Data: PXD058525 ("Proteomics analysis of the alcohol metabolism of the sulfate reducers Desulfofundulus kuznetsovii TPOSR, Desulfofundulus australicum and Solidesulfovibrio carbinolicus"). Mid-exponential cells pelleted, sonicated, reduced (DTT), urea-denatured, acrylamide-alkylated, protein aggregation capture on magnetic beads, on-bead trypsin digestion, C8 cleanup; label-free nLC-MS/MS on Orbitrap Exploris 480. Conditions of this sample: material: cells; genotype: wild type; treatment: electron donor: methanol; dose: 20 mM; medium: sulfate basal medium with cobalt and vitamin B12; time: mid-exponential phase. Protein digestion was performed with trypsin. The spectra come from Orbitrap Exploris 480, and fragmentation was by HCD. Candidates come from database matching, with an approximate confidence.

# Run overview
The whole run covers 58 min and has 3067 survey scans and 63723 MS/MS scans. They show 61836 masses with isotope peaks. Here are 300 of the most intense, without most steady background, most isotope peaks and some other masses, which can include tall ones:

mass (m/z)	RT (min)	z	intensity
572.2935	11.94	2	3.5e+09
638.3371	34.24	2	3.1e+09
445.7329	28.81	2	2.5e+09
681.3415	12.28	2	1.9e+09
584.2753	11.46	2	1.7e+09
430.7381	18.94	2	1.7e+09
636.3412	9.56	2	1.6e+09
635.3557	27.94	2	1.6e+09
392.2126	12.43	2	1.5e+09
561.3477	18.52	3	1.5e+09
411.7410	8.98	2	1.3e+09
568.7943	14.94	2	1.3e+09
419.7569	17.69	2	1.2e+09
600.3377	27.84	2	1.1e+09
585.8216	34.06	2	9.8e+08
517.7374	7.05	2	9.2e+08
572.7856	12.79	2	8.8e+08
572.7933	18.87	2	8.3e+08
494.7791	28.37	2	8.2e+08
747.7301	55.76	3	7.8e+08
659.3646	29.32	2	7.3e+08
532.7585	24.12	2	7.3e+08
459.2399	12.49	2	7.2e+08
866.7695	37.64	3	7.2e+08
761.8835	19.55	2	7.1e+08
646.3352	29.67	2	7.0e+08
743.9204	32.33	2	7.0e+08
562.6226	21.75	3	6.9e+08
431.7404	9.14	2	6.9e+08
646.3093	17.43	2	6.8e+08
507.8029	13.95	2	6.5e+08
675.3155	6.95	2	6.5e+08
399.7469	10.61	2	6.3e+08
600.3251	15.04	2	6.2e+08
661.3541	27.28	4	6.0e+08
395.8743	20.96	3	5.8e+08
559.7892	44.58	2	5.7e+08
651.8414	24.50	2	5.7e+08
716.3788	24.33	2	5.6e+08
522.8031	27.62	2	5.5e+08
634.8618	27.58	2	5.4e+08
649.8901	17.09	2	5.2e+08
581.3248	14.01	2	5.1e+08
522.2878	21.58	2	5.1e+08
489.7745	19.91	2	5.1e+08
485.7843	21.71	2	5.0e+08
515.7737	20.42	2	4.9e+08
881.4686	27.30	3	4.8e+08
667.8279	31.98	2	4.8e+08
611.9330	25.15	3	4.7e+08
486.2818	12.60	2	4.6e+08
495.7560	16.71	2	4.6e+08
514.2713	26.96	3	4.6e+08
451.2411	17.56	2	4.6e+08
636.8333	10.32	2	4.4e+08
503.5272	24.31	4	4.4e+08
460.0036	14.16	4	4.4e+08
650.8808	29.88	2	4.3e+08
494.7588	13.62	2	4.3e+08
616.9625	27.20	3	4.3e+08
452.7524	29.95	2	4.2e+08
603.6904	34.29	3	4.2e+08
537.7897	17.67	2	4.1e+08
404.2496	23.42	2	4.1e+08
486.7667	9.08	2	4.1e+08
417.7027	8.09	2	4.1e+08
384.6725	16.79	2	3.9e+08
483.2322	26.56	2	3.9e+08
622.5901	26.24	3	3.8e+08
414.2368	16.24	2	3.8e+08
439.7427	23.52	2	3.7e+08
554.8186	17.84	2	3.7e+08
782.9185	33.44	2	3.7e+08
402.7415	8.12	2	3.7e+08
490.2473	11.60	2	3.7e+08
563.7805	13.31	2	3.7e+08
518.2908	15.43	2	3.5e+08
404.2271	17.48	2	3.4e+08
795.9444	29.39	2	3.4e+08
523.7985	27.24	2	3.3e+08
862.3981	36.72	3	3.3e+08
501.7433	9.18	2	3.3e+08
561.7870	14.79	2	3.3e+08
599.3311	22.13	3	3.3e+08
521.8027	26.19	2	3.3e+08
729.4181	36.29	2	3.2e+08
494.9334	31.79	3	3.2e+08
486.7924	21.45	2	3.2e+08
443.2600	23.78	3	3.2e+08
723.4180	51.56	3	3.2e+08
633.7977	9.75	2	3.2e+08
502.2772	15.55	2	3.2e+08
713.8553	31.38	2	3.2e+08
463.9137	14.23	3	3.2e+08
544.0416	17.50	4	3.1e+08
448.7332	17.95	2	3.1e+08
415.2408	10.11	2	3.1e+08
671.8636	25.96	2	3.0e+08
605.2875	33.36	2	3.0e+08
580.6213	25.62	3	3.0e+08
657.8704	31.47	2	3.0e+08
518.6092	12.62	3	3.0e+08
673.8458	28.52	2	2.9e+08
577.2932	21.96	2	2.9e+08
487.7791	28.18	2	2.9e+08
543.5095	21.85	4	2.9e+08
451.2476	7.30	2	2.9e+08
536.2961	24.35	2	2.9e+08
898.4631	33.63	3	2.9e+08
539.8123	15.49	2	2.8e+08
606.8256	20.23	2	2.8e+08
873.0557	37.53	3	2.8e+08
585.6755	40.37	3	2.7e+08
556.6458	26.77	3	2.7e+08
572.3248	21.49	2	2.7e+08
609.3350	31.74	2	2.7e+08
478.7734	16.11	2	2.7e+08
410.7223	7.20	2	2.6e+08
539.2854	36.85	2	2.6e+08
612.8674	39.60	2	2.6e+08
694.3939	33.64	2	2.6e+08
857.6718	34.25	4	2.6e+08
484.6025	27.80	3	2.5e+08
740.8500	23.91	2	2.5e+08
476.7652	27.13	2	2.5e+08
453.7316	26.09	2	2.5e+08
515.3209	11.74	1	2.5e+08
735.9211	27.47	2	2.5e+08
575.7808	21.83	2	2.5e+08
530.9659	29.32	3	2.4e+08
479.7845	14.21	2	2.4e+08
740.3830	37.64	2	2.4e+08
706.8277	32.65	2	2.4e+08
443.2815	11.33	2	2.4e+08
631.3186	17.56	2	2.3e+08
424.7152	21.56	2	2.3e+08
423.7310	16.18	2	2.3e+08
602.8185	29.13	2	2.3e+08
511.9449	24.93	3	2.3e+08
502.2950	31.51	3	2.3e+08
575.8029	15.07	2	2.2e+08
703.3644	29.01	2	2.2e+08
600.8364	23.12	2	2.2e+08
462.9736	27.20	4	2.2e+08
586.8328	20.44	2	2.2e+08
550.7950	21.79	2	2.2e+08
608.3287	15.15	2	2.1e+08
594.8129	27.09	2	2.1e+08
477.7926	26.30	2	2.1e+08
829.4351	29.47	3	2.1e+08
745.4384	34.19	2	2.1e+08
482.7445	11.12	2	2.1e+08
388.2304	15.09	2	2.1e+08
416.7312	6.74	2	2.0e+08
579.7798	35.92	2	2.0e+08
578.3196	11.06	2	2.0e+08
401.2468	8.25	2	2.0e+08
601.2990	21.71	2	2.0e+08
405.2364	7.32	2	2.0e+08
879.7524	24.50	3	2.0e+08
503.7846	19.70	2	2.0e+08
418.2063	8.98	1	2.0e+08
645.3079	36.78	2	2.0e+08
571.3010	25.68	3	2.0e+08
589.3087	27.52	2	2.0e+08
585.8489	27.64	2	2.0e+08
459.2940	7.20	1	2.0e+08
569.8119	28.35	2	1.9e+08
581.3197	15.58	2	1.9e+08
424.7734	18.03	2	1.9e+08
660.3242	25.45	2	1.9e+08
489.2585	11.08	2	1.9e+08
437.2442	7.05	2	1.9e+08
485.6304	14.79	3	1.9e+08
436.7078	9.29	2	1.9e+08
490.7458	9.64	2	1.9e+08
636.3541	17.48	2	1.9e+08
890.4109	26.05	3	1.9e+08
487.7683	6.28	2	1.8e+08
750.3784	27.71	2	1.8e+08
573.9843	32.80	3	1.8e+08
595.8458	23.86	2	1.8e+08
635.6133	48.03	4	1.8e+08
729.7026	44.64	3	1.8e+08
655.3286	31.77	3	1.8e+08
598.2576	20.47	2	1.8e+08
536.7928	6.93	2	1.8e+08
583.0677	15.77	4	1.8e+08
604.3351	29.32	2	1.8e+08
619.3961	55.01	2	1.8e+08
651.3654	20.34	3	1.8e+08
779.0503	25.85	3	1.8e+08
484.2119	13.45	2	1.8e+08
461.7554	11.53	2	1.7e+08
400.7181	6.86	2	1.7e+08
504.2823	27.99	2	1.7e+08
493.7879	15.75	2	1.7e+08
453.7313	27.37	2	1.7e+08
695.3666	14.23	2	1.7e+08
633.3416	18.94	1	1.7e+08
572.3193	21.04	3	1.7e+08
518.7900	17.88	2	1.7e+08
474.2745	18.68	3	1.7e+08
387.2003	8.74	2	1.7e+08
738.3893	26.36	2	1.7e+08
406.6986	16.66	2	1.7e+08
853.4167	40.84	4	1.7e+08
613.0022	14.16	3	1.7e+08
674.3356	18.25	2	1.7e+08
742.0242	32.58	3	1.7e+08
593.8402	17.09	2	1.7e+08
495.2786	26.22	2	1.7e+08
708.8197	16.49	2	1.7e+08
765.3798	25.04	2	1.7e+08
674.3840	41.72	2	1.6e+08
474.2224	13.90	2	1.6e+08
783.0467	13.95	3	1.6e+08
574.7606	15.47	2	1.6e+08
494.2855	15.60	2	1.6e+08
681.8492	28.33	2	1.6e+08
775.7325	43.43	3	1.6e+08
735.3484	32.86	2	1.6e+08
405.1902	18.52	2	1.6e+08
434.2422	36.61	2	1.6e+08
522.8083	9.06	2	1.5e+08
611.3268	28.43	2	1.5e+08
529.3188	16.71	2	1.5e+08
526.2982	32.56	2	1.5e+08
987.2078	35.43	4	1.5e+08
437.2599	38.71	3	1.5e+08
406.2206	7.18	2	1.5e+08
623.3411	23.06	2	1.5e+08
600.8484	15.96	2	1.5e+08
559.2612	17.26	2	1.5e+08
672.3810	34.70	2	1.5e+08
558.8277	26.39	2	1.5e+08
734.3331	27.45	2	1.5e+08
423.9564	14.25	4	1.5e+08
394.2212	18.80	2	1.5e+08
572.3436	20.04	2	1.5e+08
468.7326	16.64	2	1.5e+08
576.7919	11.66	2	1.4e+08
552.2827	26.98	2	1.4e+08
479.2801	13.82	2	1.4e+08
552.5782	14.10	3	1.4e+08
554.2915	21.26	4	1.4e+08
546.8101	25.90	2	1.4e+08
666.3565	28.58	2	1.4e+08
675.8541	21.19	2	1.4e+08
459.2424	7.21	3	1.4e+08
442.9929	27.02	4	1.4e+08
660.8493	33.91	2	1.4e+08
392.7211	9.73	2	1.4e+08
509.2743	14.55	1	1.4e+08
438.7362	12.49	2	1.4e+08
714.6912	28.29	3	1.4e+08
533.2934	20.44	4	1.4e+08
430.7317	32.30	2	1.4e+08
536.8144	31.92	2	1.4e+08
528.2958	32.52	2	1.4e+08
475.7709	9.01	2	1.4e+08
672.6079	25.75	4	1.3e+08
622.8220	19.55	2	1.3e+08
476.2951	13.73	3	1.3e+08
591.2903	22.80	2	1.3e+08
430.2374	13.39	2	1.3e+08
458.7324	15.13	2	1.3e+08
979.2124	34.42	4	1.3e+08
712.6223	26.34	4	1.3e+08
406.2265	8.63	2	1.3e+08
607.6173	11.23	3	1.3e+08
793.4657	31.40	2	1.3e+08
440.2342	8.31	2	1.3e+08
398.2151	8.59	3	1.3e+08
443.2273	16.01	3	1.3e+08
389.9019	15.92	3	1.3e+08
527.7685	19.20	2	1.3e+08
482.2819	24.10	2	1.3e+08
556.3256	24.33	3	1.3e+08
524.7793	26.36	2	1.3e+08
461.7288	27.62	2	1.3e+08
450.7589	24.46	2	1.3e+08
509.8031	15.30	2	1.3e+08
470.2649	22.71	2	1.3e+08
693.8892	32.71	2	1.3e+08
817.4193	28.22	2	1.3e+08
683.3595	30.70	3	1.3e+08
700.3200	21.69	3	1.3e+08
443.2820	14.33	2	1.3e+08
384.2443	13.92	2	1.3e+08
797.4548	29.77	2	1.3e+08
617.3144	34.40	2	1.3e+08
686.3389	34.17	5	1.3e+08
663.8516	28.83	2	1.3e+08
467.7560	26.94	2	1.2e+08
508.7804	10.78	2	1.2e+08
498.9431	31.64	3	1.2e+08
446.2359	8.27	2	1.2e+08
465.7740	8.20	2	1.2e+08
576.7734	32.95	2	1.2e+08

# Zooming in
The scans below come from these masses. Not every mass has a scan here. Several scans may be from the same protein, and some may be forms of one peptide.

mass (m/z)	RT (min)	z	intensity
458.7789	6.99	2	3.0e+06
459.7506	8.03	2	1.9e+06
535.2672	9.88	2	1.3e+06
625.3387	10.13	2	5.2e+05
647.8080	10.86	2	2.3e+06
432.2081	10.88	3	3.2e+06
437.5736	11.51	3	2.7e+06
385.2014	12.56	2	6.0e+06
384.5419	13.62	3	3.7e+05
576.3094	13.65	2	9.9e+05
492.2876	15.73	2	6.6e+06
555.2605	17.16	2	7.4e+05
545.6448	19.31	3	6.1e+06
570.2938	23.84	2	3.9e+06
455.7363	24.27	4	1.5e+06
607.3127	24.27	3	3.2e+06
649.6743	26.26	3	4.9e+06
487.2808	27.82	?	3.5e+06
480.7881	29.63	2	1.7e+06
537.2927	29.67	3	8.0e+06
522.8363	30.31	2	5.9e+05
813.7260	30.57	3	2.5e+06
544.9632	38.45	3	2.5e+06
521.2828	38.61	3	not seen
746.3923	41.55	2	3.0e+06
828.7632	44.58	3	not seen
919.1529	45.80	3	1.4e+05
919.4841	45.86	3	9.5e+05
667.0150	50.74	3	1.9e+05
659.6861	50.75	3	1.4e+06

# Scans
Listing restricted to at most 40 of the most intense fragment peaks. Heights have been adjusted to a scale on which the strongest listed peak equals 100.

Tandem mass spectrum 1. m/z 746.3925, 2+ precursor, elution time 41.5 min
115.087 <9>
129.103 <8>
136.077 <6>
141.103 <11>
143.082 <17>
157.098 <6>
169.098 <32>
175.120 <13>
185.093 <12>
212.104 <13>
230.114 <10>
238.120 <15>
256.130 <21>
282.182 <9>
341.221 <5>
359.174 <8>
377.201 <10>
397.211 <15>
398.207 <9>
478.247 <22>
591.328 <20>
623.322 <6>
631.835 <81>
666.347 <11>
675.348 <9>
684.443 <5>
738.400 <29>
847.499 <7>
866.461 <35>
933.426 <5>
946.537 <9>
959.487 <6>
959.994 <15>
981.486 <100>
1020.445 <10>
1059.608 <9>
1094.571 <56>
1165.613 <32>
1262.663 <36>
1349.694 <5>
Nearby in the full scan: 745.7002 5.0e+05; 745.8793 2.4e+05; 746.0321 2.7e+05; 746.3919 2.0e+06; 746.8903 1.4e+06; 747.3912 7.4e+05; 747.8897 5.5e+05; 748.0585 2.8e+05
Leading candidate: AASPAIDQFLTAMR
Confidence in the match: 99%
Protein: endopeptidase La (C3Y92_19745, A0A4P6HT51, Solidesulfovibrio carbinolicus)
Fragment matches: [(175.12, "y1"), (377.20, "y3"), (478.25, "y4"), (591.33, "y5"), (738.40, "y6"), (866.46, "y7"), (981.49, "y8"), (1094.57, "y9"), (1165.61, "y10"), (1262.66, "y11"), (631.84, "y11^2"), (1349.69, "y12"), (675.35, "y12^2"), (143.08, "b2"), (230.11, "b3"), (398.21, "b5"), (623.32, "y11-NH3^2"), (666.35, "y12-H2O^2"), (212.10, "b3-H2O"), (115.09, "a2"), (141.10, "PA-CO internal"), (157.10, "SP-CO internal"), (169.10, "PA internal"), (185.09, "SP internal"), (238.12, "ASP-H2O internal"), (256.13, "ASP internal"), (282.18, "PAI internal"), (397.21, "PAID internal")]

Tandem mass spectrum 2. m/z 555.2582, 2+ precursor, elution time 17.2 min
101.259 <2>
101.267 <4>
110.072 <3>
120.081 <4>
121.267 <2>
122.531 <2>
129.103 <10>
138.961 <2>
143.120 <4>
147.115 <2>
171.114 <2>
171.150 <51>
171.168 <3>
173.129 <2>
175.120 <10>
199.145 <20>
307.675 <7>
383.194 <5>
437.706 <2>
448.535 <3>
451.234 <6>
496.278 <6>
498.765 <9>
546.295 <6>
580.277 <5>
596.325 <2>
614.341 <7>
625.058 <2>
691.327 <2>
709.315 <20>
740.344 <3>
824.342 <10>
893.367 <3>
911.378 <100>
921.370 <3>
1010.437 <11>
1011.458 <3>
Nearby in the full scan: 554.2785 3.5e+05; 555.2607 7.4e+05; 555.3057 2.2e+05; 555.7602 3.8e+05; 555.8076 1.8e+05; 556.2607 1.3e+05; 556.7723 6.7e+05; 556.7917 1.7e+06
Leading candidate: VVSDEEFER
Confidence in the match: 90%
Protein: endopeptidase La (C3Y92_19745, A0A4P6HT51, Solidesulfovibrio carbinolicus)
Fragment matches: [(175.12, "y1"), (451.23, "y3"), (580.28, "y4"), (709.32, "y5"), (824.34, "y6"), (911.38, "y7"), (1010.44, "y8"), (199.15, "b2"), (893.37, "y7-H2O"), (383.19, "b4-H2O"), (171.15, "a2"), (120.08, "F immonium")]

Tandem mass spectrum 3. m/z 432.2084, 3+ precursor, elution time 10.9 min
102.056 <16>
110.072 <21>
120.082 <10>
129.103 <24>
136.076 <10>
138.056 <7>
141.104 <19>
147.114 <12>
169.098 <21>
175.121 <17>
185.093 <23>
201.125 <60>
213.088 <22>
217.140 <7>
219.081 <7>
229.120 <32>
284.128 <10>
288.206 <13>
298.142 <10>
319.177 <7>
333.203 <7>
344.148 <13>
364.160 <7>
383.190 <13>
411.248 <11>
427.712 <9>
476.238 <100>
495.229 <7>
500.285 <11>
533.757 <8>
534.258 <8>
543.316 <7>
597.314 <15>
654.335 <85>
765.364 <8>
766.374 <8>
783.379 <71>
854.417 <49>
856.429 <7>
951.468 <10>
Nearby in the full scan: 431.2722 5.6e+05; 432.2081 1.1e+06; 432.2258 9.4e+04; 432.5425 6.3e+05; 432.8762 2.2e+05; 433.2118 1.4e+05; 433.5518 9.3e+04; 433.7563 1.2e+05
Leading candidate: VEDPAEGGEHVR
Confidence in the match: 99%
Protein: endopeptidase La (C3Y92_19745, A0A4P6HT51, Solidesulfovibrio carbinolicus)
Fragment matches: [(175.12, "y1"), (411.25, "y3"), (597.31, "y5"), (654.34, "y6"), (783.38, "y7"), (854.42, "y8"), (427.71, "y8^2"), (951.47, "y9"), (476.24, "y9^2"), (533.76, "y10^2"), (229.12, "b2"), (344.15, "b3"), (765.36, "y7-H2O"), (383.19, "y7-H2O^2"), (201.13, "a2"), (141.10, "PA-CO internal"), (169.10, "PA internal"), (185.09, "DP-CO internal"), (213.09, "DP internal"), (284.13, "DPA internal"), (298.14, "PAE internal"), (102.06, "E immonium"), (110.07, "H immonium"), (534.26, "y10^2 isotope")]

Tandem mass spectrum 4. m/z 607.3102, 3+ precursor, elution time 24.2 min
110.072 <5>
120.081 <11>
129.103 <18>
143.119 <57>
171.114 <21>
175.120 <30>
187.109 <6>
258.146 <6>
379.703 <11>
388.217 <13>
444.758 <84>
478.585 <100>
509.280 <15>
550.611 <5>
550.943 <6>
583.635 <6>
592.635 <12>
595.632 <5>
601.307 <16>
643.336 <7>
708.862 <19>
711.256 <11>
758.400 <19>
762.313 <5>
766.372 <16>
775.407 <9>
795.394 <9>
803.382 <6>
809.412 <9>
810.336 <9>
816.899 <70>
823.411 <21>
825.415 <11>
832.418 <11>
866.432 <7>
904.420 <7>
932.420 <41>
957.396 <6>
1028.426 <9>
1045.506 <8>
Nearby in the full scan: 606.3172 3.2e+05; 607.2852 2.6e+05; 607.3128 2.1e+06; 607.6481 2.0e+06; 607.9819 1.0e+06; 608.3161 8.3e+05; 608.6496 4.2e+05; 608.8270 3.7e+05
Leading candidate: AVTDMREEIPARFER
Confidence in the match: 90%
Protein: endopeptidase La (C3Y92_19745, A0A4P6HT51, Solidesulfovibrio carbinolicus)
Fragment matches: [(175.12, "y1"), (388.22, "y6^2"), (444.76, "y7^2"), (509.28, "y8^2"), (825.42, "y13^2"), (550.61, "y13^3"), (583.64, "y14^3"), (171.11, "b2"), (803.38, "b7"), (932.42, "b8"), (1045.51, "b9"), (823.41, "b14^2"), (758.40, "y6-NH3"), (379.70, "y6-NH3^2"), (643.34, "y10-NH3^2"), (708.86, "y11-NH3^2"), (766.37, "y12-NH3^2"), (816.90, "y13-NH3^2"), (866.43, "y14-NH3^2"), (143.12, "a2"), (904.42, "a8"), (601.31, "parent-H2O^3"), (120.08, "F immonium"), (550.94, "y13^3 isotope")]

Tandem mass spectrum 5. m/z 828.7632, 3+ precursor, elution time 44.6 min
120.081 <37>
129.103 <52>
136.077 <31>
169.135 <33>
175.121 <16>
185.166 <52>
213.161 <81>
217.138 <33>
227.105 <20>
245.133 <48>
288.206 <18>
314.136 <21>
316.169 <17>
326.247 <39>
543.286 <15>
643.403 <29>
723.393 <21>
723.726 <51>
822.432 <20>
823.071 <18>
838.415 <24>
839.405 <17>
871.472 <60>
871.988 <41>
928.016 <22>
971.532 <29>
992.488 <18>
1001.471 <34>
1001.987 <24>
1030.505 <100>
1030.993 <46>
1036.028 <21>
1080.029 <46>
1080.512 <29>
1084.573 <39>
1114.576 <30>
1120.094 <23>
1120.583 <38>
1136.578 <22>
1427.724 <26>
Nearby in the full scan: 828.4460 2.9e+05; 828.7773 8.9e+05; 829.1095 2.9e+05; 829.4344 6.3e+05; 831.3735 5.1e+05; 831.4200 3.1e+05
Leading candidate: IVLVGPDEAYEALLYSDERFGK
Confidence in the match: 90%
Protein: endopeptidase La (C3Y92_19745, A0A4P6HT51, Solidesulfovibrio carbinolicus)
Fragment matches: [(838.42, "y7"), (1001.47, "y8"), (1114.58, "y9"), (1427.72, "y12"), (1001.99, "y17^2"), (1030.51, "y18^2"), (1080.03, "y19^2"), (1136.58, "y20^2"), (213.16, "b2"), (326.25, "b3"), (129.10, "y1-H2O"), (822.43, "y14-H2O^2"), (185.17, "a2"), (823.07, "parent-NH3^3"), (120.08, "F immonium"), (136.08, "Y immonium")]

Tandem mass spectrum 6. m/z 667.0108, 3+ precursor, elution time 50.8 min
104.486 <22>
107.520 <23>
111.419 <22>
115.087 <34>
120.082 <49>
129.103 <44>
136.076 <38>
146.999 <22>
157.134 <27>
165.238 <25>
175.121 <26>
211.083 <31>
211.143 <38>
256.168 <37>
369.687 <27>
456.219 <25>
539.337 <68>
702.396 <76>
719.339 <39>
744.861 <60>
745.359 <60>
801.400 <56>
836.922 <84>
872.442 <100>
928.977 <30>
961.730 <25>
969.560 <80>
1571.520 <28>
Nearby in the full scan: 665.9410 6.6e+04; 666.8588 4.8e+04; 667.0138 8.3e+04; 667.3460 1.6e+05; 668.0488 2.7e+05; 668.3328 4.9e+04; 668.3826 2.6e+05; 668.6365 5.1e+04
Leading candidate: AALAALVDYASVLAEDQTR with a sodium ion in place of a proton (+21.982 Da); the site is not settled
Confidence in the match: 40%
Protein: endopeptidase La (C3Y92_19745, A0A4P6HT51, Solidesulfovibrio carbinolicus), if the peptide is right
Fragment matches: [(175.12, "y1"), (719.34, "y6"), (744.86, "y13^2"), (801.40, "y14^2"), (836.92, "y15^2"), (872.44, "y16^2"), (928.98, "y17^2"), (256.17, "b3"), (115.09, "a2"), (136.08, "Y immonium"), (745.36, "y13^2 isotope")]

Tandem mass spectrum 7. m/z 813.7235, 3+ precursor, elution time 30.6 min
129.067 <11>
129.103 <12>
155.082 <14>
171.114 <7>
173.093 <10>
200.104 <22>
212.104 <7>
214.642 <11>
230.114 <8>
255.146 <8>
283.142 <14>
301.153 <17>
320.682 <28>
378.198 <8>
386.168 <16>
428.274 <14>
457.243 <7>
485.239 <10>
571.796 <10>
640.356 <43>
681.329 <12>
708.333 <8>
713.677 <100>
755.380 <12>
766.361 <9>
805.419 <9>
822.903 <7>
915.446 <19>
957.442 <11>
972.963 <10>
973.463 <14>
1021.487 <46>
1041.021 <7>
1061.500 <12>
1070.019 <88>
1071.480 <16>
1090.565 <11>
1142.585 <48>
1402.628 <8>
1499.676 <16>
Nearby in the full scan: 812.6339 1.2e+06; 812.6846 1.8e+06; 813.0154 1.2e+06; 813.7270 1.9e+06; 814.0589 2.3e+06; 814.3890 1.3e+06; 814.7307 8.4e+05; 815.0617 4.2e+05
Leading candidate: AGATPPDWLYVHNFDDPDRPR
Confidence in the match: 90%
Protein: endopeptidase La (C3Y92_19745, A0A4P6HT51, Solidesulfovibrio carbinolicus)
Fragment matches: [(428.27, "y3"), (214.64, "y3^2"), (640.36, "y5"), (320.68, "y5^2"), (755.38, "y6"), (378.20, "y6^2"), (915.45, "y14^2"), (972.96, "y15^2"), (1021.49, "y16^2"), (1070.02, "y17^2"), (129.07, "b2"), (200.10, "b3"), (301.15, "b4"), (255.15, "y2-NH3"), (1061.50, "y17-NH3^2"), (283.14, "b4-H2O"), (155.08, "AT-H2O internal"), (173.09, "AT internal"), (212.10, "GAT-H2O internal"), (230.11, "GAT internal"), (973.46, "y15^2 isotope")]

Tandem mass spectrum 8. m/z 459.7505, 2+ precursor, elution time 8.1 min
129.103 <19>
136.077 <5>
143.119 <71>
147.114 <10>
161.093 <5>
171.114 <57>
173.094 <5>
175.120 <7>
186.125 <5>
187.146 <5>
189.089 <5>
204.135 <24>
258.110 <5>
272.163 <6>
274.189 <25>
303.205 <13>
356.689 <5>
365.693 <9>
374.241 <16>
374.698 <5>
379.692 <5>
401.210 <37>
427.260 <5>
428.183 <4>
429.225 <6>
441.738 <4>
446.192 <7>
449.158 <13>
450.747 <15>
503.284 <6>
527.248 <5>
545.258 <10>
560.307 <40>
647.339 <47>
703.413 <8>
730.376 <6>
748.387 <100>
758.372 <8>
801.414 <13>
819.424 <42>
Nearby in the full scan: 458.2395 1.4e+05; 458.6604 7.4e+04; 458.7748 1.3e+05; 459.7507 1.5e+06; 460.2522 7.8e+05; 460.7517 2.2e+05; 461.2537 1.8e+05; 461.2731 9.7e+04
Leading candidate: VATSGEAVGK
Confidence in the match: 99%
Protein: endopeptidase La (C3Y92_19745, A0A4P6HT51, Solidesulfovibrio carbinolicus)
Fragment matches: [(147.11, "y1"), (204.14, "y2"), (303.21, "y3"), (374.24, "y4"), (503.28, "y5"), (560.31, "y6"), (647.34, "y7"), (748.39, "y8"), (374.70, "y8^2"), (819.42, "y9"), (171.11, "b2"), (272.16, "b3"), (545.26, "b6"), (129.10, "y1-H2O"), (186.13, "y2-H2O"), (730.38, "y8-H2O"), (365.69, "y8-H2O^2"), (801.41, "y9-H2O"), (401.21, "y9-H2O^2"), (527.25, "b6-H2O"), (143.12, "a2"), (450.75, "parent-H2O^2"), (161.09, "TS-CO internal"), (173.09, "AT internal"), (189.09, "TS internal"), (258.11, "GEA internal")]

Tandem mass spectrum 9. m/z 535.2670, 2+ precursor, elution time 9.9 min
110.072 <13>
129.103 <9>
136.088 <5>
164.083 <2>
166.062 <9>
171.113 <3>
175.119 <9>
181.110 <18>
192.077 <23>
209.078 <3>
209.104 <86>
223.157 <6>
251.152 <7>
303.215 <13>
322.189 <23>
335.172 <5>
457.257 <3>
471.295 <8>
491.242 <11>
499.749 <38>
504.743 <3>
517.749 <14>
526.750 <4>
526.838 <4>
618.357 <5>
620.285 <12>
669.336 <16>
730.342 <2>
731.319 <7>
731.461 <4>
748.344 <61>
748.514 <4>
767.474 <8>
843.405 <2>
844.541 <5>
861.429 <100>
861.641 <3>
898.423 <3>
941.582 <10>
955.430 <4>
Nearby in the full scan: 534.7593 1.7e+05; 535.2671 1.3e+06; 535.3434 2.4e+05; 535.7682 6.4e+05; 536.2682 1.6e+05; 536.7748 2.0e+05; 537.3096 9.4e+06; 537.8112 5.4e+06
Leading candidate: AHLQENMAR
Confidence in the match: 99%
Protein: endopeptidase La (C3Y92_19745, A0A4P6HT51, Solidesulfovibrio carbinolicus)
Fragment matches: [(175.12, "y1"), (491.24, "y4"), (620.29, "y5"), (748.34, "y6"), (861.43, "y7"), (499.75, "y8^2"), (209.10, "b2"), (322.19, "b3"), (731.32, "y6-NH3"), (181.11, "a2"), (526.75, "parent-NH3^2"), (223.16, "HL-CO internal"), (251.15, "HL internal"), (110.07, "H immonium")]

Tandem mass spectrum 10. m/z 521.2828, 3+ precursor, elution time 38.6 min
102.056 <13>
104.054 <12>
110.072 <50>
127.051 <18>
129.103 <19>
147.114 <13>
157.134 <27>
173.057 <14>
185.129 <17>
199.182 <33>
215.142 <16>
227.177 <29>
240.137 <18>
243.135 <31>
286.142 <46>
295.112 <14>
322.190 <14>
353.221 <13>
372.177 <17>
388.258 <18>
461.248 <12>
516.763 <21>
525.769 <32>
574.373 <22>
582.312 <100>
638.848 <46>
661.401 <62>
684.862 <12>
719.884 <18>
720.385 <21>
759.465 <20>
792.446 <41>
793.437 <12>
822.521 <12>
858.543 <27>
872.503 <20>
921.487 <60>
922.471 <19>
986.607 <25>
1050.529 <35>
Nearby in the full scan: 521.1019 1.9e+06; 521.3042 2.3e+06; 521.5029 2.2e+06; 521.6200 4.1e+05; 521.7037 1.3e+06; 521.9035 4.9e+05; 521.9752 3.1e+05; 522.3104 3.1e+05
Leading candidate: GDLLLEEMSSALRK
Confidence in the match: 99%
Protein: endopeptidase La (C3Y92_19745, A0A4P6HT51, Solidesulfovibrio carbinolicus)
Fragment matches: [(147.11, "y1"), (574.37, "y5"), (661.40, "y6"), (792.45, "y7"), (921.49, "y8"), (461.25, "y8^2"), (1050.53, "y9"), (525.77, "y9^2"), (582.31, "y10^2"), (638.85, "y11^2"), (173.06, "b2"), (286.14, "b3"), (129.10, "y1-H2O"), (516.76, "y9-H2O^2"), (157.13, "AL-CO internal"), (185.13, "AL internal"), (199.18, "LL-CO internal"), (215.14, "LE-CO internal"), (227.18, "LL internal"), (243.14, "LE internal"), (372.18, "LEE internal"), (102.06, "E immonium"), (104.05, "M immonium")]

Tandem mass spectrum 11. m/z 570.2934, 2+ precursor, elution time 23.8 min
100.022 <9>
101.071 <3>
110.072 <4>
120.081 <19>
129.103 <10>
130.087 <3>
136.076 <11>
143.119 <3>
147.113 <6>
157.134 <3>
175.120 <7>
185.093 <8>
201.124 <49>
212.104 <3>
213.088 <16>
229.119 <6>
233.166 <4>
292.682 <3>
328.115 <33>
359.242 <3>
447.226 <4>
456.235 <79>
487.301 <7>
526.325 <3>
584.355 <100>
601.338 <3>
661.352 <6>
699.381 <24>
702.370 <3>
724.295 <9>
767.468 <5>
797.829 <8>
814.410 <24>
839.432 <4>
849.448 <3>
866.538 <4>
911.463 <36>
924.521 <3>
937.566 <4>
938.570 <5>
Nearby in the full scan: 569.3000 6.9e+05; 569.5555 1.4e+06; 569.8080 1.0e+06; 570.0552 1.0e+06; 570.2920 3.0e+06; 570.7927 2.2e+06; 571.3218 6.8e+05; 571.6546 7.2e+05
Leading candidate: DIPDDPGALAR
Confidence in the match: 99%
Protein: endopeptidase La (C3Y92_19745, A0A4P6HT51, Solidesulfovibrio carbinolicus)
Fragment matches: [(175.12, "y1"), (359.24, "y3"), (487.30, "y5"), (584.36, "y6"), (292.68, "y6^2"), (699.38, "y7"), (814.41, "y8"), (911.46, "y9"), (456.24, "y9^2"), (229.12, "b2"), (447.23, "y9-H2O^2"), (201.12, "a2"), (185.09, "PD-CO internal"), (213.09, "PD internal"), (328.12, "PDD internal")]

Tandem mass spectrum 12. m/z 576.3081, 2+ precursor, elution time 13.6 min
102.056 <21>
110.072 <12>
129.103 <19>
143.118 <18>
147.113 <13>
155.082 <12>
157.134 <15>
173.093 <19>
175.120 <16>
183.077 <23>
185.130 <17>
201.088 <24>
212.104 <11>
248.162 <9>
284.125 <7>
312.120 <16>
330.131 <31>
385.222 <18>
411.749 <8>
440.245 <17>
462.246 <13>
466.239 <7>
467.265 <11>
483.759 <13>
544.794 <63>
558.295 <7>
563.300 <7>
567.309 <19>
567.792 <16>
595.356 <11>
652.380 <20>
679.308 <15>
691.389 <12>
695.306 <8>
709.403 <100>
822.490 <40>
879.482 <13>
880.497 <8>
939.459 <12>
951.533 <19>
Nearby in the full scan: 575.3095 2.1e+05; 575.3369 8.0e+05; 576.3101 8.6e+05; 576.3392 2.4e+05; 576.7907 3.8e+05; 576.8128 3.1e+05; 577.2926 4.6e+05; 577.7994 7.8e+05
Leading candidate: EAELGGPIHTK
Confidence in the match: 99%
Protein: endopeptidase La (C3Y92_19745, A0A4P6HT51, Solidesulfovibrio carbinolicus)
Fragment matches: [(147.11, "y1"), (248.16, "y2"), (385.22, "y3"), (595.36, "y5"), (652.38, "y6"), (709.40, "y7"), (822.49, "y8"), (411.75, "y8^2"), (951.53, "y9"), (201.09, "b2"), (330.13, "b3"), (129.10, "y1-H2O"), (691.39, "y7-H2O"), (467.27, "y9-H2O^2"), (183.08, "b2-H2O"), (312.12, "b3-H2O"), (102.06, "a1"), (173.09, "a2"), (567.31, "parent-H2O^2"), (567.79, "parent-NH3^2"), (155.08, "GP internal"), (212.10, "GGP internal"), (110.07, "H immonium")]

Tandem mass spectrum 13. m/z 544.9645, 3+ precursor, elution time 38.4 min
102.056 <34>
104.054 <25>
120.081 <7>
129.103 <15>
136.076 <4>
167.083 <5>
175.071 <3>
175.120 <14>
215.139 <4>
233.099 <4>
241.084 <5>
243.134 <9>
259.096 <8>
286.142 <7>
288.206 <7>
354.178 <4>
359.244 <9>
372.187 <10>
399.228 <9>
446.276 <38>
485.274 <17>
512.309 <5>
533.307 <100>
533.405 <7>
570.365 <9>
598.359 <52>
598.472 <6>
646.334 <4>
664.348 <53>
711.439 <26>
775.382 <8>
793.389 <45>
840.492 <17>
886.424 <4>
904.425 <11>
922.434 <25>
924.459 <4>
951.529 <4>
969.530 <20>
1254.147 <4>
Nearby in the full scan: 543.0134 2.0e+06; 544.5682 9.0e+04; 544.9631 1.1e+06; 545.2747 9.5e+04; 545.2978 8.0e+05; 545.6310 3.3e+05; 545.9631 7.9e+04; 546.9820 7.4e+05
Leading candidate: AKGDLLLEEMSSALR
Confidence in the match: 98%
Protein: endopeptidase La (C3Y92_19745, A0A4P6HT51, Solidesulfovibrio carbinolicus)
Fragment matches: [(175.12, "y1"), (288.21, "y2"), (359.24, "y3"), (446.28, "y4"), (533.31, "y5"), (664.35, "y6"), (793.39, "y7"), (922.43, "y8"), (372.19, "b4"), (485.27, "b5"), (598.36, "b6"), (711.44, "b7"), (840.49, "b8"), (969.53, "b9"), (646.33, "y6-H2O"), (775.38, "y7-H2O"), (904.43, "y8-H2O"), (120.08, "b3-H2O^2"), (354.18, "b4-H2O"), (951.53, "b9-H2O"), (570.37, "a6"), (175.07, "SS internal"), (215.14, "LE-CO internal"), (241.08, "EE-H2O internal"), (243.13, "LE internal"), (259.10, "EE internal"), (286.14, "GDL internal"), (399.23, "GDLL internal"), (102.06, "E immonium"), (104.05, "M immonium")]

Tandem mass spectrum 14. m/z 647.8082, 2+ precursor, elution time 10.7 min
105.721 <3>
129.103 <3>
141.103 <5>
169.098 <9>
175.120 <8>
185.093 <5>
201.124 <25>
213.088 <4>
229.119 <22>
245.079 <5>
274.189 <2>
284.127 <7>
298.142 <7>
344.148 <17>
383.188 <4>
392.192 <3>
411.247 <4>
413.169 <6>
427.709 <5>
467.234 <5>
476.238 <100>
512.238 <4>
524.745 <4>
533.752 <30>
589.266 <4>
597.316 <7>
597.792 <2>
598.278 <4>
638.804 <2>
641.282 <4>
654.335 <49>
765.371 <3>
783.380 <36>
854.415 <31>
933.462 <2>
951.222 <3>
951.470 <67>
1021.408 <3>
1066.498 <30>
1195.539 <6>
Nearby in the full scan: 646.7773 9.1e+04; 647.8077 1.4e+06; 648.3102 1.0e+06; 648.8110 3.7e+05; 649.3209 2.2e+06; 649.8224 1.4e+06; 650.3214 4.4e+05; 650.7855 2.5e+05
The same neutral mass as scan 3, at another charge and at about the same time. The peaks in common include scan 3's y5, y6, y7, y8, y8^2, y9, y9^2 and y10^2.
Leading candidate: VEDPAEGGEHVR
Confidence in the match: 99%
Protein: endopeptidase La (C3Y92_19745, A0A4P6HT51, Solidesulfovibrio carbinolicus)
Fragment matches: [(175.12, "y1"), (274.19, "y2"), (411.25, "y3"), (597.32, "y5"), (654.34, "y6"), (783.38, "y7"), (392.19, "y7^2"), (854.42, "y8"), (427.71, "y8^2"), (951.47, "y9"), (476.24, "y9^2"), (1066.50, "y10"), (533.75, "y10^2"), (1195.54, "y11"), (598.28, "y11^2"), (229.12, "b2"), (344.15, "b3"), (512.24, "b5"), (641.28, "b6"), (765.37, "y7-H2O"), (383.19, "y7-H2O^2"), (933.46, "y9-H2O"), (467.23, "y9-H2O^2"), (524.75, "y10-H2O^2"), (589.27, "y11-H2O^2"), (201.12, "a2"), (638.80, "parent-H2O^2"), (141.10, "PA-CO internal"), (169.10, "PA internal"), (185.09, "DP-CO internal"), (213.09, "DP internal"), (245.08, "ED internal"), (284.13, "DPA internal"), (298.14, "PAE internal"), (413.17, "EDPA internal")]

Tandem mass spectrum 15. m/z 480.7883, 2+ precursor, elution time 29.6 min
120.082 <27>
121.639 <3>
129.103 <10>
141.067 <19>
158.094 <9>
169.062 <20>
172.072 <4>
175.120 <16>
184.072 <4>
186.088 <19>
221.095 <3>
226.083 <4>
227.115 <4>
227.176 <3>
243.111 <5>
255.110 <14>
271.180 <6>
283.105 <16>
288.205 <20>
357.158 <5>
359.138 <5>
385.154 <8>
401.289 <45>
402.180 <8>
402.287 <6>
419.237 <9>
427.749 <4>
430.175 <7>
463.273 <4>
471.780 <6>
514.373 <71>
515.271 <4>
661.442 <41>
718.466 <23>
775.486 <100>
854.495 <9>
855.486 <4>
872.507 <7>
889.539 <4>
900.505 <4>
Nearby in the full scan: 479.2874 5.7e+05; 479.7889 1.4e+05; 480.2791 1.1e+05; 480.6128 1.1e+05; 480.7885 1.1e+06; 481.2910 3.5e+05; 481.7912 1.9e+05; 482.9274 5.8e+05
Leading candidate: ANGGFLIIR
Confidence in the match: 99%
Protein: endopeptidase La (C3Y92_19745, A0A4P6HT51, Solidesulfovibrio carbinolicus)
Fragment matches: [(175.12, "y1"), (288.21, "y2"), (401.29, "y3"), (514.37, "y4"), (661.44, "y5"), (718.47, "y6"), (775.49, "y7"), (186.09, "b2"), (243.11, "b3"), (271.18, "y2-NH3"), (872.51, "y8-NH3"), (169.06, "b2-NH3"), (226.08, "b3-NH3"), (283.11, "b4-NH3"), (430.18, "b5-NH3"), (158.09, "a2"), (471.78, "parent-H2O^2"), (172.07, "NG internal"), (227.18, "LI internal"), (120.08, "F immonium")]

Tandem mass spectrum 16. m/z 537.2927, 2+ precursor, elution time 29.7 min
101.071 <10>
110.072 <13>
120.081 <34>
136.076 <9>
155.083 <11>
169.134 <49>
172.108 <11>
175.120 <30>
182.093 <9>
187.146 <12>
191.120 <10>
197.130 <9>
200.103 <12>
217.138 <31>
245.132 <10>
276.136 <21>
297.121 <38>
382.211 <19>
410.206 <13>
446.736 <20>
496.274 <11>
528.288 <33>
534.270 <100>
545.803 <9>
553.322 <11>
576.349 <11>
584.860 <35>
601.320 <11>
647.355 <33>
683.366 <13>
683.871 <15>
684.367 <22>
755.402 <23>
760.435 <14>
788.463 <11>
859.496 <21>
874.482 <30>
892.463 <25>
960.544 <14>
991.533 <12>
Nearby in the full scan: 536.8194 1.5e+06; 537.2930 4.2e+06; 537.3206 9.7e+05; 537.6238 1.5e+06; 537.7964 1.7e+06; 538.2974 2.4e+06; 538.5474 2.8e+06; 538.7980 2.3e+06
Leading candidate: QANLLPFDR
Confidence in the match: 99%
Protein: endopeptidase La (C3Y92_19745, A0A4P6HT51, Solidesulfovibrio carbinolicus)
Fragment matches: [(175.12, "y1"), (534.27, "y4"), (647.36, "y5"), (760.44, "y6"), (874.48, "y7"), (200.10, "b2"), (182.09, "b2-H2O"), (297.12, "b3-NH3"), (410.21, "b4-NH3"), (101.07, "a1"), (172.11, "a2"), (528.29, "parent-H2O^2"), (120.08, "F immonium")]
Further peaks fit a co-eluting peptide: LMFQVVHAMHLAGR (3+, m/z 537.29): b2 245.13, y5 553.32, y6 684.37, y7 755.40, y8 892.46, y9 991.53

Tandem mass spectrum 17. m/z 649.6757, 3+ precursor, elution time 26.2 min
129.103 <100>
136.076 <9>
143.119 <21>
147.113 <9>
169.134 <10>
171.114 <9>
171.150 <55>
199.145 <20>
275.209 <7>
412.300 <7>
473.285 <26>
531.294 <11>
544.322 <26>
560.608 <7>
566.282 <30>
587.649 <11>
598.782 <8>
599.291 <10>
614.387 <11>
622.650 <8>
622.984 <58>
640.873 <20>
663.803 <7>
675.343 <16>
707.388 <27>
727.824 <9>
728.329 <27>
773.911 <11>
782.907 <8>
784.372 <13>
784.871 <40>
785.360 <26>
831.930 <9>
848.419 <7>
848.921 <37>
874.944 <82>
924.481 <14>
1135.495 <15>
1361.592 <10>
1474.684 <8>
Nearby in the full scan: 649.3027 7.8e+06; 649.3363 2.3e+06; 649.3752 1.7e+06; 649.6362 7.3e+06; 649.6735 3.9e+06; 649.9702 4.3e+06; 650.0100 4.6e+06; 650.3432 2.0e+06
Leading candidate: VVSDEEFERLEPELKK
Confidence in the match: 90%
Protein: endopeptidase La (C3Y92_19745, A0A4P6HT51, Solidesulfovibrio carbinolicus)
Fragment matches: [(147.11, "y1"), (275.21, "y2"), (614.39, "y5"), (773.91, "y12^2"), (874.94, "y14^2"), (924.48, "y15^2"), (199.15, "b2"), (129.10, "y1-H2O"), (171.15, "a2")]

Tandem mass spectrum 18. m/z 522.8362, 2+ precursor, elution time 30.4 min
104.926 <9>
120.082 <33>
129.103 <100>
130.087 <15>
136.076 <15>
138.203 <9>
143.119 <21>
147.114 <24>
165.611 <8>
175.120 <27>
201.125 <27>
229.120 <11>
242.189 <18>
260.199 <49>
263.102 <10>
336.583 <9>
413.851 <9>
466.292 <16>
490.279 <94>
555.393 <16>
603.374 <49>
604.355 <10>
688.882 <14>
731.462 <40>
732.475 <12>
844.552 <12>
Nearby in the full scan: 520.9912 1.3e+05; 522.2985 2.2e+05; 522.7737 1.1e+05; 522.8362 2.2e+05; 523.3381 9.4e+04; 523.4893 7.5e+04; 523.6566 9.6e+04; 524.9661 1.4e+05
Leading candidate: LSLKIPFAR
Confidence in the match: 99%
Protein: endopeptidase La (C3Y92_19745, A0A4P6HT51, Solidesulfovibrio carbinolicus)
Fragment matches: [(175.12, "y1"), (490.28, "y4"), (603.37, "y5"), (731.46, "y6"), (844.55, "y7"), (466.29, "y8^2"), (201.13, "b2"), (555.39, "b5"), (242.19, "LK internal"), (120.08, "F immonium")]

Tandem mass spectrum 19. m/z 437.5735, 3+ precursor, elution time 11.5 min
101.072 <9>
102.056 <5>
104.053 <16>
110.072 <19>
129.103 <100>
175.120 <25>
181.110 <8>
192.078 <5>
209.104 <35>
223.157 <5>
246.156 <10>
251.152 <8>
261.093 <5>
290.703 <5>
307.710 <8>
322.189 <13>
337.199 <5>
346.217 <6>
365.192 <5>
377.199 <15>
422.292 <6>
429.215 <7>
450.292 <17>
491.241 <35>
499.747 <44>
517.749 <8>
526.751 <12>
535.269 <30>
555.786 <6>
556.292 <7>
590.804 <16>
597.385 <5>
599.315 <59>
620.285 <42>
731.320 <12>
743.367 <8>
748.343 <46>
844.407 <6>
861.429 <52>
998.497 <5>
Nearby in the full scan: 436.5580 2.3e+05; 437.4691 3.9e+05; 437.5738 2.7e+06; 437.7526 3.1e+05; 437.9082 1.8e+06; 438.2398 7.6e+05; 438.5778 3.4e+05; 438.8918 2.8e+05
Against scan 9, this peptide measures about 241.18 Da heavier. Shared peaks include that scan's y1, y4, y5, y6, y7 and y8^2.
Leading candidate: LKAHLQENMAR
Confidence in the match: 99%
Protein: endopeptidase La (C3Y92_19745, A0A4P6HT51, Solidesulfovibrio carbinolicus)
Fragment matches: [(175.12, "y1"), (246.16, "y2"), (377.20, "y3"), (491.24, "y4"), (620.29, "y5"), (748.34, "y6"), (861.43, "y7"), (998.50, "y8"), (499.75, "y8^2"), (535.27, "y9^2"), (599.32, "y10^2"), (346.22, "b6^2"), (731.32, "y6-NH3"), (844.41, "y7-NH3"), (526.75, "y9-NH3^2"), (590.80, "y10-NH3^2"), (181.11, "AH-CO internal"), (209.10, "AH internal"), (223.16, "HL-CO internal"), (251.15, "HL internal"), (322.19, "AHL internal"), (337.20, "KAH internal"), (101.07, "Q immonium"), (102.06, "E immonium"), (104.05, "M immonium"), (110.07, "H immonium")]

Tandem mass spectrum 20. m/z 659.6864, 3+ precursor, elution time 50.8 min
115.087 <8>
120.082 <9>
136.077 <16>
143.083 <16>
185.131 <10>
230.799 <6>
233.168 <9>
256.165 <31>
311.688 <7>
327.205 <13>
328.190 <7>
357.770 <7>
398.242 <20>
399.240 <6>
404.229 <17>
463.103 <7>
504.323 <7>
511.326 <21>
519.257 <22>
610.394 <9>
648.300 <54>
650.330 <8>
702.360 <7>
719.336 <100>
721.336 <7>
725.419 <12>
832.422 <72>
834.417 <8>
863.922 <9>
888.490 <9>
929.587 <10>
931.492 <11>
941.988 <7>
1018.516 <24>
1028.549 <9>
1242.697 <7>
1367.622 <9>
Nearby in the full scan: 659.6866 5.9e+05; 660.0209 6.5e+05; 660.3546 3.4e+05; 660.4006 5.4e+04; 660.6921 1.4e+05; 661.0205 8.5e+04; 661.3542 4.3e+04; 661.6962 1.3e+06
Leading candidate: AALAALVDYASVLAEDQTR
Confidence in the match: 99%
Protein: endopeptidase La (C3Y92_19745, A0A4P6HT51, Solidesulfovibrio carbinolicus)
Fragment matches: [(404.23, "y3"), (519.26, "y4"), (648.30, "y5"), (719.34, "y6"), (832.42, "y7"), (931.49, "y8"), (1018.52, "y9"), (143.08, "b2"), (256.17, "b3"), (327.21, "b4"), (398.24, "b5"), (511.33, "b6"), (610.39, "b7"), (725.42, "b8"), (888.49, "b9"), (1028.55, "b11-H2O"), (115.09, "a2"), (185.13, "AL internal"), (328.19, "LVD internal"), (136.08, "Y immonium")]

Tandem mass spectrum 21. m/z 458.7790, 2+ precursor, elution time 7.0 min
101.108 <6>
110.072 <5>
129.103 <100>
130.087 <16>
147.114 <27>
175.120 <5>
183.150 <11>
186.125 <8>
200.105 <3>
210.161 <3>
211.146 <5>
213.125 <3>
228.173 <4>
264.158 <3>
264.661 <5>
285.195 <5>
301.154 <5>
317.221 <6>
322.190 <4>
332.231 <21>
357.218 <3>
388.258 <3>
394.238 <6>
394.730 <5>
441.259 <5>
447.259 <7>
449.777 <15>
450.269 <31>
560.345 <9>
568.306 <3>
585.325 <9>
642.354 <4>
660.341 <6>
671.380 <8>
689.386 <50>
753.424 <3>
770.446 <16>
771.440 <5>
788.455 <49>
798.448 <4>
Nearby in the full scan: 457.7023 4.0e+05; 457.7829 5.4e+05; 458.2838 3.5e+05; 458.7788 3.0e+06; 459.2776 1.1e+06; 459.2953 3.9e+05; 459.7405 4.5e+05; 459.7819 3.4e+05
Leading candidate: AATLIDGKK
Confidence in the match: 98%
Protein: Bifunctional protein FolD (folD, A0A1M5AH34, Desulfofundulus australicus)
Fragment matches: [(147.11, "y1"), (332.23, "y3"), (447.26, "y4"), (560.35, "y5"), (357.22, "b4"), (585.33, "b6"), (642.35, "b7"), (770.45, "b8"), (129.10, "y1-H2O"), (130.09, "y1-NH3"), (753.42, "b8-NH3"), (449.78, "parent-H2O^2"), (450.27, "parent-NH3^2"), (301.15, "DGK internal"), (101.11, "K immonium")]

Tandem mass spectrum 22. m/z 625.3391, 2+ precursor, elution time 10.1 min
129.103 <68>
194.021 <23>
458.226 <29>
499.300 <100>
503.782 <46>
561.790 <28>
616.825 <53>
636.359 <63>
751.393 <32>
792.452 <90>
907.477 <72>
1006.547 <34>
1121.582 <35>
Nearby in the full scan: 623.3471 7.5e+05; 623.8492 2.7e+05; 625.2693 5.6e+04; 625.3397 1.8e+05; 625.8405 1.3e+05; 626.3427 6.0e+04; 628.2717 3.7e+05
Leading candidate: KDVDGVHPINR
Confidence in the match: 99%
Protein: Bifunctional protein FolD (folD, A0A1M5AH34, Desulfofundulus australicus)
Fragment matches: [(499.30, "y4"), (636.36, "y5"), (792.45, "y7"), (907.48, "y8"), (1006.55, "y9"), (503.78, "y9^2"), (1121.58, "y10"), (458.23, "b4"), (616.83, "parent-NH3^2")]

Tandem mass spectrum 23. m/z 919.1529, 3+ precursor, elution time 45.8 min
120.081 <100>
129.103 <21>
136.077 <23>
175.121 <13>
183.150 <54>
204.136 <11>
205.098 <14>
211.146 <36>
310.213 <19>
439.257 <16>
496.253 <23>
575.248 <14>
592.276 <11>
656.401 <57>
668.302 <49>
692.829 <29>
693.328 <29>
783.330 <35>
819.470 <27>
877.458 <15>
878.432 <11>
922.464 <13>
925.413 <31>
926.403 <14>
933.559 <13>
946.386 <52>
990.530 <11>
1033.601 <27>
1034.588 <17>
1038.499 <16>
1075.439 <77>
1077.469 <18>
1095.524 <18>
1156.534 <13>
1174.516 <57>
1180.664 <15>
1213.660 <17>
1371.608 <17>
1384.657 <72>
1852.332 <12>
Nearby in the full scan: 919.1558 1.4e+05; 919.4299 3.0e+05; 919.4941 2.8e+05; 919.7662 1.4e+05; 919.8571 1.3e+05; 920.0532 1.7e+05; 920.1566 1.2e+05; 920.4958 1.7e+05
Leading candidate: AKTEGYNLLVDDQGAFTLYPLLEGK
Confidence in the match: 90%
Protein: endopeptidase La (C3Y92_19745, A0A4P6HT51, Solidesulfovibrio carbinolicus)
Fragment matches: [(204.14, "y2"), (656.40, "y6"), (819.47, "y7"), (1033.60, "y9"), (1180.66, "y10"), (877.46, "b8"), (990.53, "b9"), (129.10, "y1-H2O"), (120.08, "F immonium"), (136.08, "Y immonium")]
Further peaks fit a co-eluting peptide: QTGYAAFGELGFEPIVEYDGDSYAR (3+, m/z 919.09): y1 175.12, y4 496.25, b6 592.28, y6 668.30, y7 783.33, b9 925.41, b10 1038.50, y9 1075.44, b11 1095.52, y10 1174.52, y12 1384.66

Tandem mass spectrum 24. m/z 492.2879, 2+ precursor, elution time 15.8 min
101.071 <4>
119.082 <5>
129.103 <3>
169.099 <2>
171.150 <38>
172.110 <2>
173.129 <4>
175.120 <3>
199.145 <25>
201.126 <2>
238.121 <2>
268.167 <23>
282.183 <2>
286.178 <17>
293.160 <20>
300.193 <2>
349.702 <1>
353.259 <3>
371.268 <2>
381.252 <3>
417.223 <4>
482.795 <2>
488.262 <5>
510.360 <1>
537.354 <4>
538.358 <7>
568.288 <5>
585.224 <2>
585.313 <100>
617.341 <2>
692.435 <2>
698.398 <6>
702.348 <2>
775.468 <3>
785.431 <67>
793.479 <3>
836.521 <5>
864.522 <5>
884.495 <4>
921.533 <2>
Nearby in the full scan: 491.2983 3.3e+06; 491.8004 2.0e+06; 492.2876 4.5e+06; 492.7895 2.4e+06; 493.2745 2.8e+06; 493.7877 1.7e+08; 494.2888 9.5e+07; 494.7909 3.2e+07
Leading candidate: VVSLPAGQGR
Confidence in the match: 99%
Protein: endopeptidase La (C3Y92_19745, A0A4P6HT51, Solidesulfovibrio carbinolicus)
Fragment matches: [(175.12, "y1"), (417.22, "y4"), (488.26, "y5"), (585.31, "y6"), (293.16, "y6^2"), (698.40, "y7"), (349.70, "y7^2"), (785.43, "y8"), (884.50, "y9"), (199.15, "b2"), (286.18, "b3"), (568.29, "y6-NH3"), (268.17, "b3-H2O"), (381.25, "b4-H2O"), (171.15, "a2"), (169.10, "PA internal"), (173.13, "SL-CO internal"), (201.13, "SL internal"), (282.18, "LPA internal"), (300.19, "VSL internal"), (101.07, "Q immonium")]

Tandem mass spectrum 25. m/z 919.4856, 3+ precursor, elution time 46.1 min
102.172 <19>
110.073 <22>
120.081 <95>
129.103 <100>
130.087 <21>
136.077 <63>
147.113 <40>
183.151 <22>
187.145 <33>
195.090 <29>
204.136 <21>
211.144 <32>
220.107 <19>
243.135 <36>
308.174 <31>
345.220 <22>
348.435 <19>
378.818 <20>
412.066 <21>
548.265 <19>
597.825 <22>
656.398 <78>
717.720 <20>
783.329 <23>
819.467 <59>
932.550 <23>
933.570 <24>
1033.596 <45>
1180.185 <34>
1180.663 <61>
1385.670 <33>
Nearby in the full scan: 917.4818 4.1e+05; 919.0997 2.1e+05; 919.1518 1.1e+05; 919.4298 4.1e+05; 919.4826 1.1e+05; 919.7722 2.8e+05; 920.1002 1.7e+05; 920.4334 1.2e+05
Leading candidate: AKTEGYNLLVDDQGAFTLYPLLEGK isolated at M+1
Confidence in the match: 85%
Protein: endopeptidase La (C3Y92_19745, A0A4P6HT51, Solidesulfovibrio carbinolicus)
Fragment matches: [(147.11, "y1"), (204.14, "y2"), (656.40, "y6"), (819.47, "y7"), (932.55, "y8"), (1033.60, "y9"), (1180.66, "y10"), (129.10, "y1-H2O"), (130.09, "y1-NH3"), (183.15, "PL-CO internal"), (211.14, "PL internal"), (243.14, "LE internal"), (120.08, "F immonium"), (136.08, "Y immonium")]

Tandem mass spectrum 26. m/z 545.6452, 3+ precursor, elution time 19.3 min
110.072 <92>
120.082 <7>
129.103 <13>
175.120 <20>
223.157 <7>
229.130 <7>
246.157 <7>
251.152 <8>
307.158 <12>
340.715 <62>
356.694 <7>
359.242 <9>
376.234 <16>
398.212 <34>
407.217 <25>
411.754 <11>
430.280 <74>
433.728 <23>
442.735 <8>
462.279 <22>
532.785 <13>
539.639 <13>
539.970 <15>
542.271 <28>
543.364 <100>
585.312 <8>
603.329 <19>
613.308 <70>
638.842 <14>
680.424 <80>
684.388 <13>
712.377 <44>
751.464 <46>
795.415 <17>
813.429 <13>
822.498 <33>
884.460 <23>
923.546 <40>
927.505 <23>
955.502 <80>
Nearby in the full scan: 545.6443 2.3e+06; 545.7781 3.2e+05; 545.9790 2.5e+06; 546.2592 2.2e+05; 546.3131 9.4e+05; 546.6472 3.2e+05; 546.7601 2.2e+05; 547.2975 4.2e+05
Leading candidate: RQGAEAVTAAHLALAR
Confidence in the match: 99%
Protein: endopeptidase La (C3Y92_19745, A0A4P6HT51, Solidesulfovibrio carbinolicus)
Fragment matches: [(175.12, "y1"), (246.16, "y2"), (359.24, "y3"), (430.28, "y4"), (543.36, "y5"), (680.42, "y6"), (340.72, "y6^2"), (751.46, "y7"), (376.23, "y7^2"), (822.50, "y8"), (411.75, "y8^2"), (923.55, "y9"), (462.28, "y9^2"), (542.27, "b5"), (613.31, "b6"), (307.16, "b6^2"), (712.38, "b7"), (356.69, "b7^2"), (813.43, "b8"), (407.22, "b8^2"), (884.46, "b9"), (442.74, "b9^2"), (955.50, "b10"), (603.33, "b12^2"), (638.84, "b13^2"), (229.13, "y2-NH3"), (795.42, "b8-H2O"), (398.21, "b8-H2O^2"), (433.73, "b9-H2O^2"), (585.31, "a6"), (927.51, "a10"), (539.64, "parent-H2O^3"), (539.97, "parent-NH3^3"), (223.16, "HL-CO internal"), (251.15, "HL internal"), (110.07, "H immonium")]

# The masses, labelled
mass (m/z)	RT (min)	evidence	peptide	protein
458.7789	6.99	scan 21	AATLIDGKK	folD
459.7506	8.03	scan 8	VATSGEAVGK	endopeptidase La (A0A4P6HT51)
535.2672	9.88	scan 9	AHLQENMAR	endopeptidase La (A0A4P6HT51)
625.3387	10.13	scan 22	KDVDGVHPINR	folD
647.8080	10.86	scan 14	VEDPAEGGEHVR	endopeptidase La (A0A4P6HT51)
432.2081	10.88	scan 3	VEDPAEGGEHVR	endopeptidase La (A0A4P6HT51)
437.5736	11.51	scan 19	LKAHLQENMAR	endopeptidase La (A0A4P6HT51)
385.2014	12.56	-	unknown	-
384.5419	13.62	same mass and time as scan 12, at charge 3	EAELGGPIHTK	endopeptidase La (A0A4P6HT51)
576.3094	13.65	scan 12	EAELGGPIHTK	endopeptidase La (A0A4P6HT51)
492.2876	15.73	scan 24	VVSLPAGQGR	endopeptidase La (A0A4P6HT51)
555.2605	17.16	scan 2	VVSDEEFER	endopeptidase La (A0A4P6HT51)
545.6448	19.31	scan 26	RQGAEAVTAAHLALAR	endopeptidase La (A0A4P6HT51)
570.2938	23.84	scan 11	DIPDDPGALAR	endopeptidase La (A0A4P6HT51)
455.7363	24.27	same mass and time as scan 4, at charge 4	AVTDMREEIPARFER	endopeptidase La (A0A4P6HT51)
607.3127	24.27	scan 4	AVTDMREEIPARFER	endopeptidase La (A0A4P6HT51)
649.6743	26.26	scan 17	VVSDEEFERLEPELKK	endopeptidase La (A0A4P6HT51)
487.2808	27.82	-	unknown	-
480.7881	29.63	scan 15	ANGGFLIIR	endopeptidase La (A0A4P6HT51)
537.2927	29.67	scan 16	QANLLPFDR	endopeptidase La (A0A4P6HT51)
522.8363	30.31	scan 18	LSLKIPFAR	endopeptidase La (A0A4P6HT51)
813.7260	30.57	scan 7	AGATPPDWLYVHNFDDPDRPR	endopeptidase La (A0A4P6HT51)
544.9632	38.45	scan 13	AKGDLLLEEMSSALR	endopeptidase La (A0A4P6HT51)
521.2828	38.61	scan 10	GDLLLEEMSSALRK	endopeptidase La (A0A4P6HT51)
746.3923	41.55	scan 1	AASPAIDQFLTAMR	endopeptidase La (A0A4P6HT51)
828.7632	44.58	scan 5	IVLVGPDEAYEALLYSDERFGK	endopeptidase La (A0A4P6HT51)
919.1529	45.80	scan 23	AKTEGYNLLVDDQGAFTLYPLLEGK	endopeptidase La (A0A4P6HT51)
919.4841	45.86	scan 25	AKTEGYNLLVDDQGAFTLYPLLEGK isolated at M+1	endopeptidase La (A0A4P6HT51)
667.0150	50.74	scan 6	AALAALVDYASVLAEDQTR with a sodium ion in place of a proton (+21.982 Da) (unlocalised) (only a guess)	endopeptidase La (A0A4P6HT51), if the peptide is right
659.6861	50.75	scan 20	AALAALVDYASVLAEDQTR	endopeptidase La (A0A4P6HT51)

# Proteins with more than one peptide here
- Scans 1, 2, 3, 4, 5, 7, 8, 9, 10, 11, 12, 13, 14, 15, 16, 17, 18, 19, 20, 23, 24, 25 and 26: 21 peptides of endopeptidase La (C3Y92_19745, A0A4P6HT51, Solidesulfovibrio carbinolicus). These scans cover residues 26-36, 82-112, 121-135, 164-204, 208-223, 259-272, 362-370, 395-406, 421-442, 446-456, 474-510, 522-537, 562-571 and 608-618 of its 803 residues. Scan 6 may belong here too.
- Scans 21 and 22: 2 peptides of Bifunctional protein FolD (folD, A0A1M5AH34, Desulfofundulus australicus). These scans cover residues 2-10 and 117-127 of its 283 residues.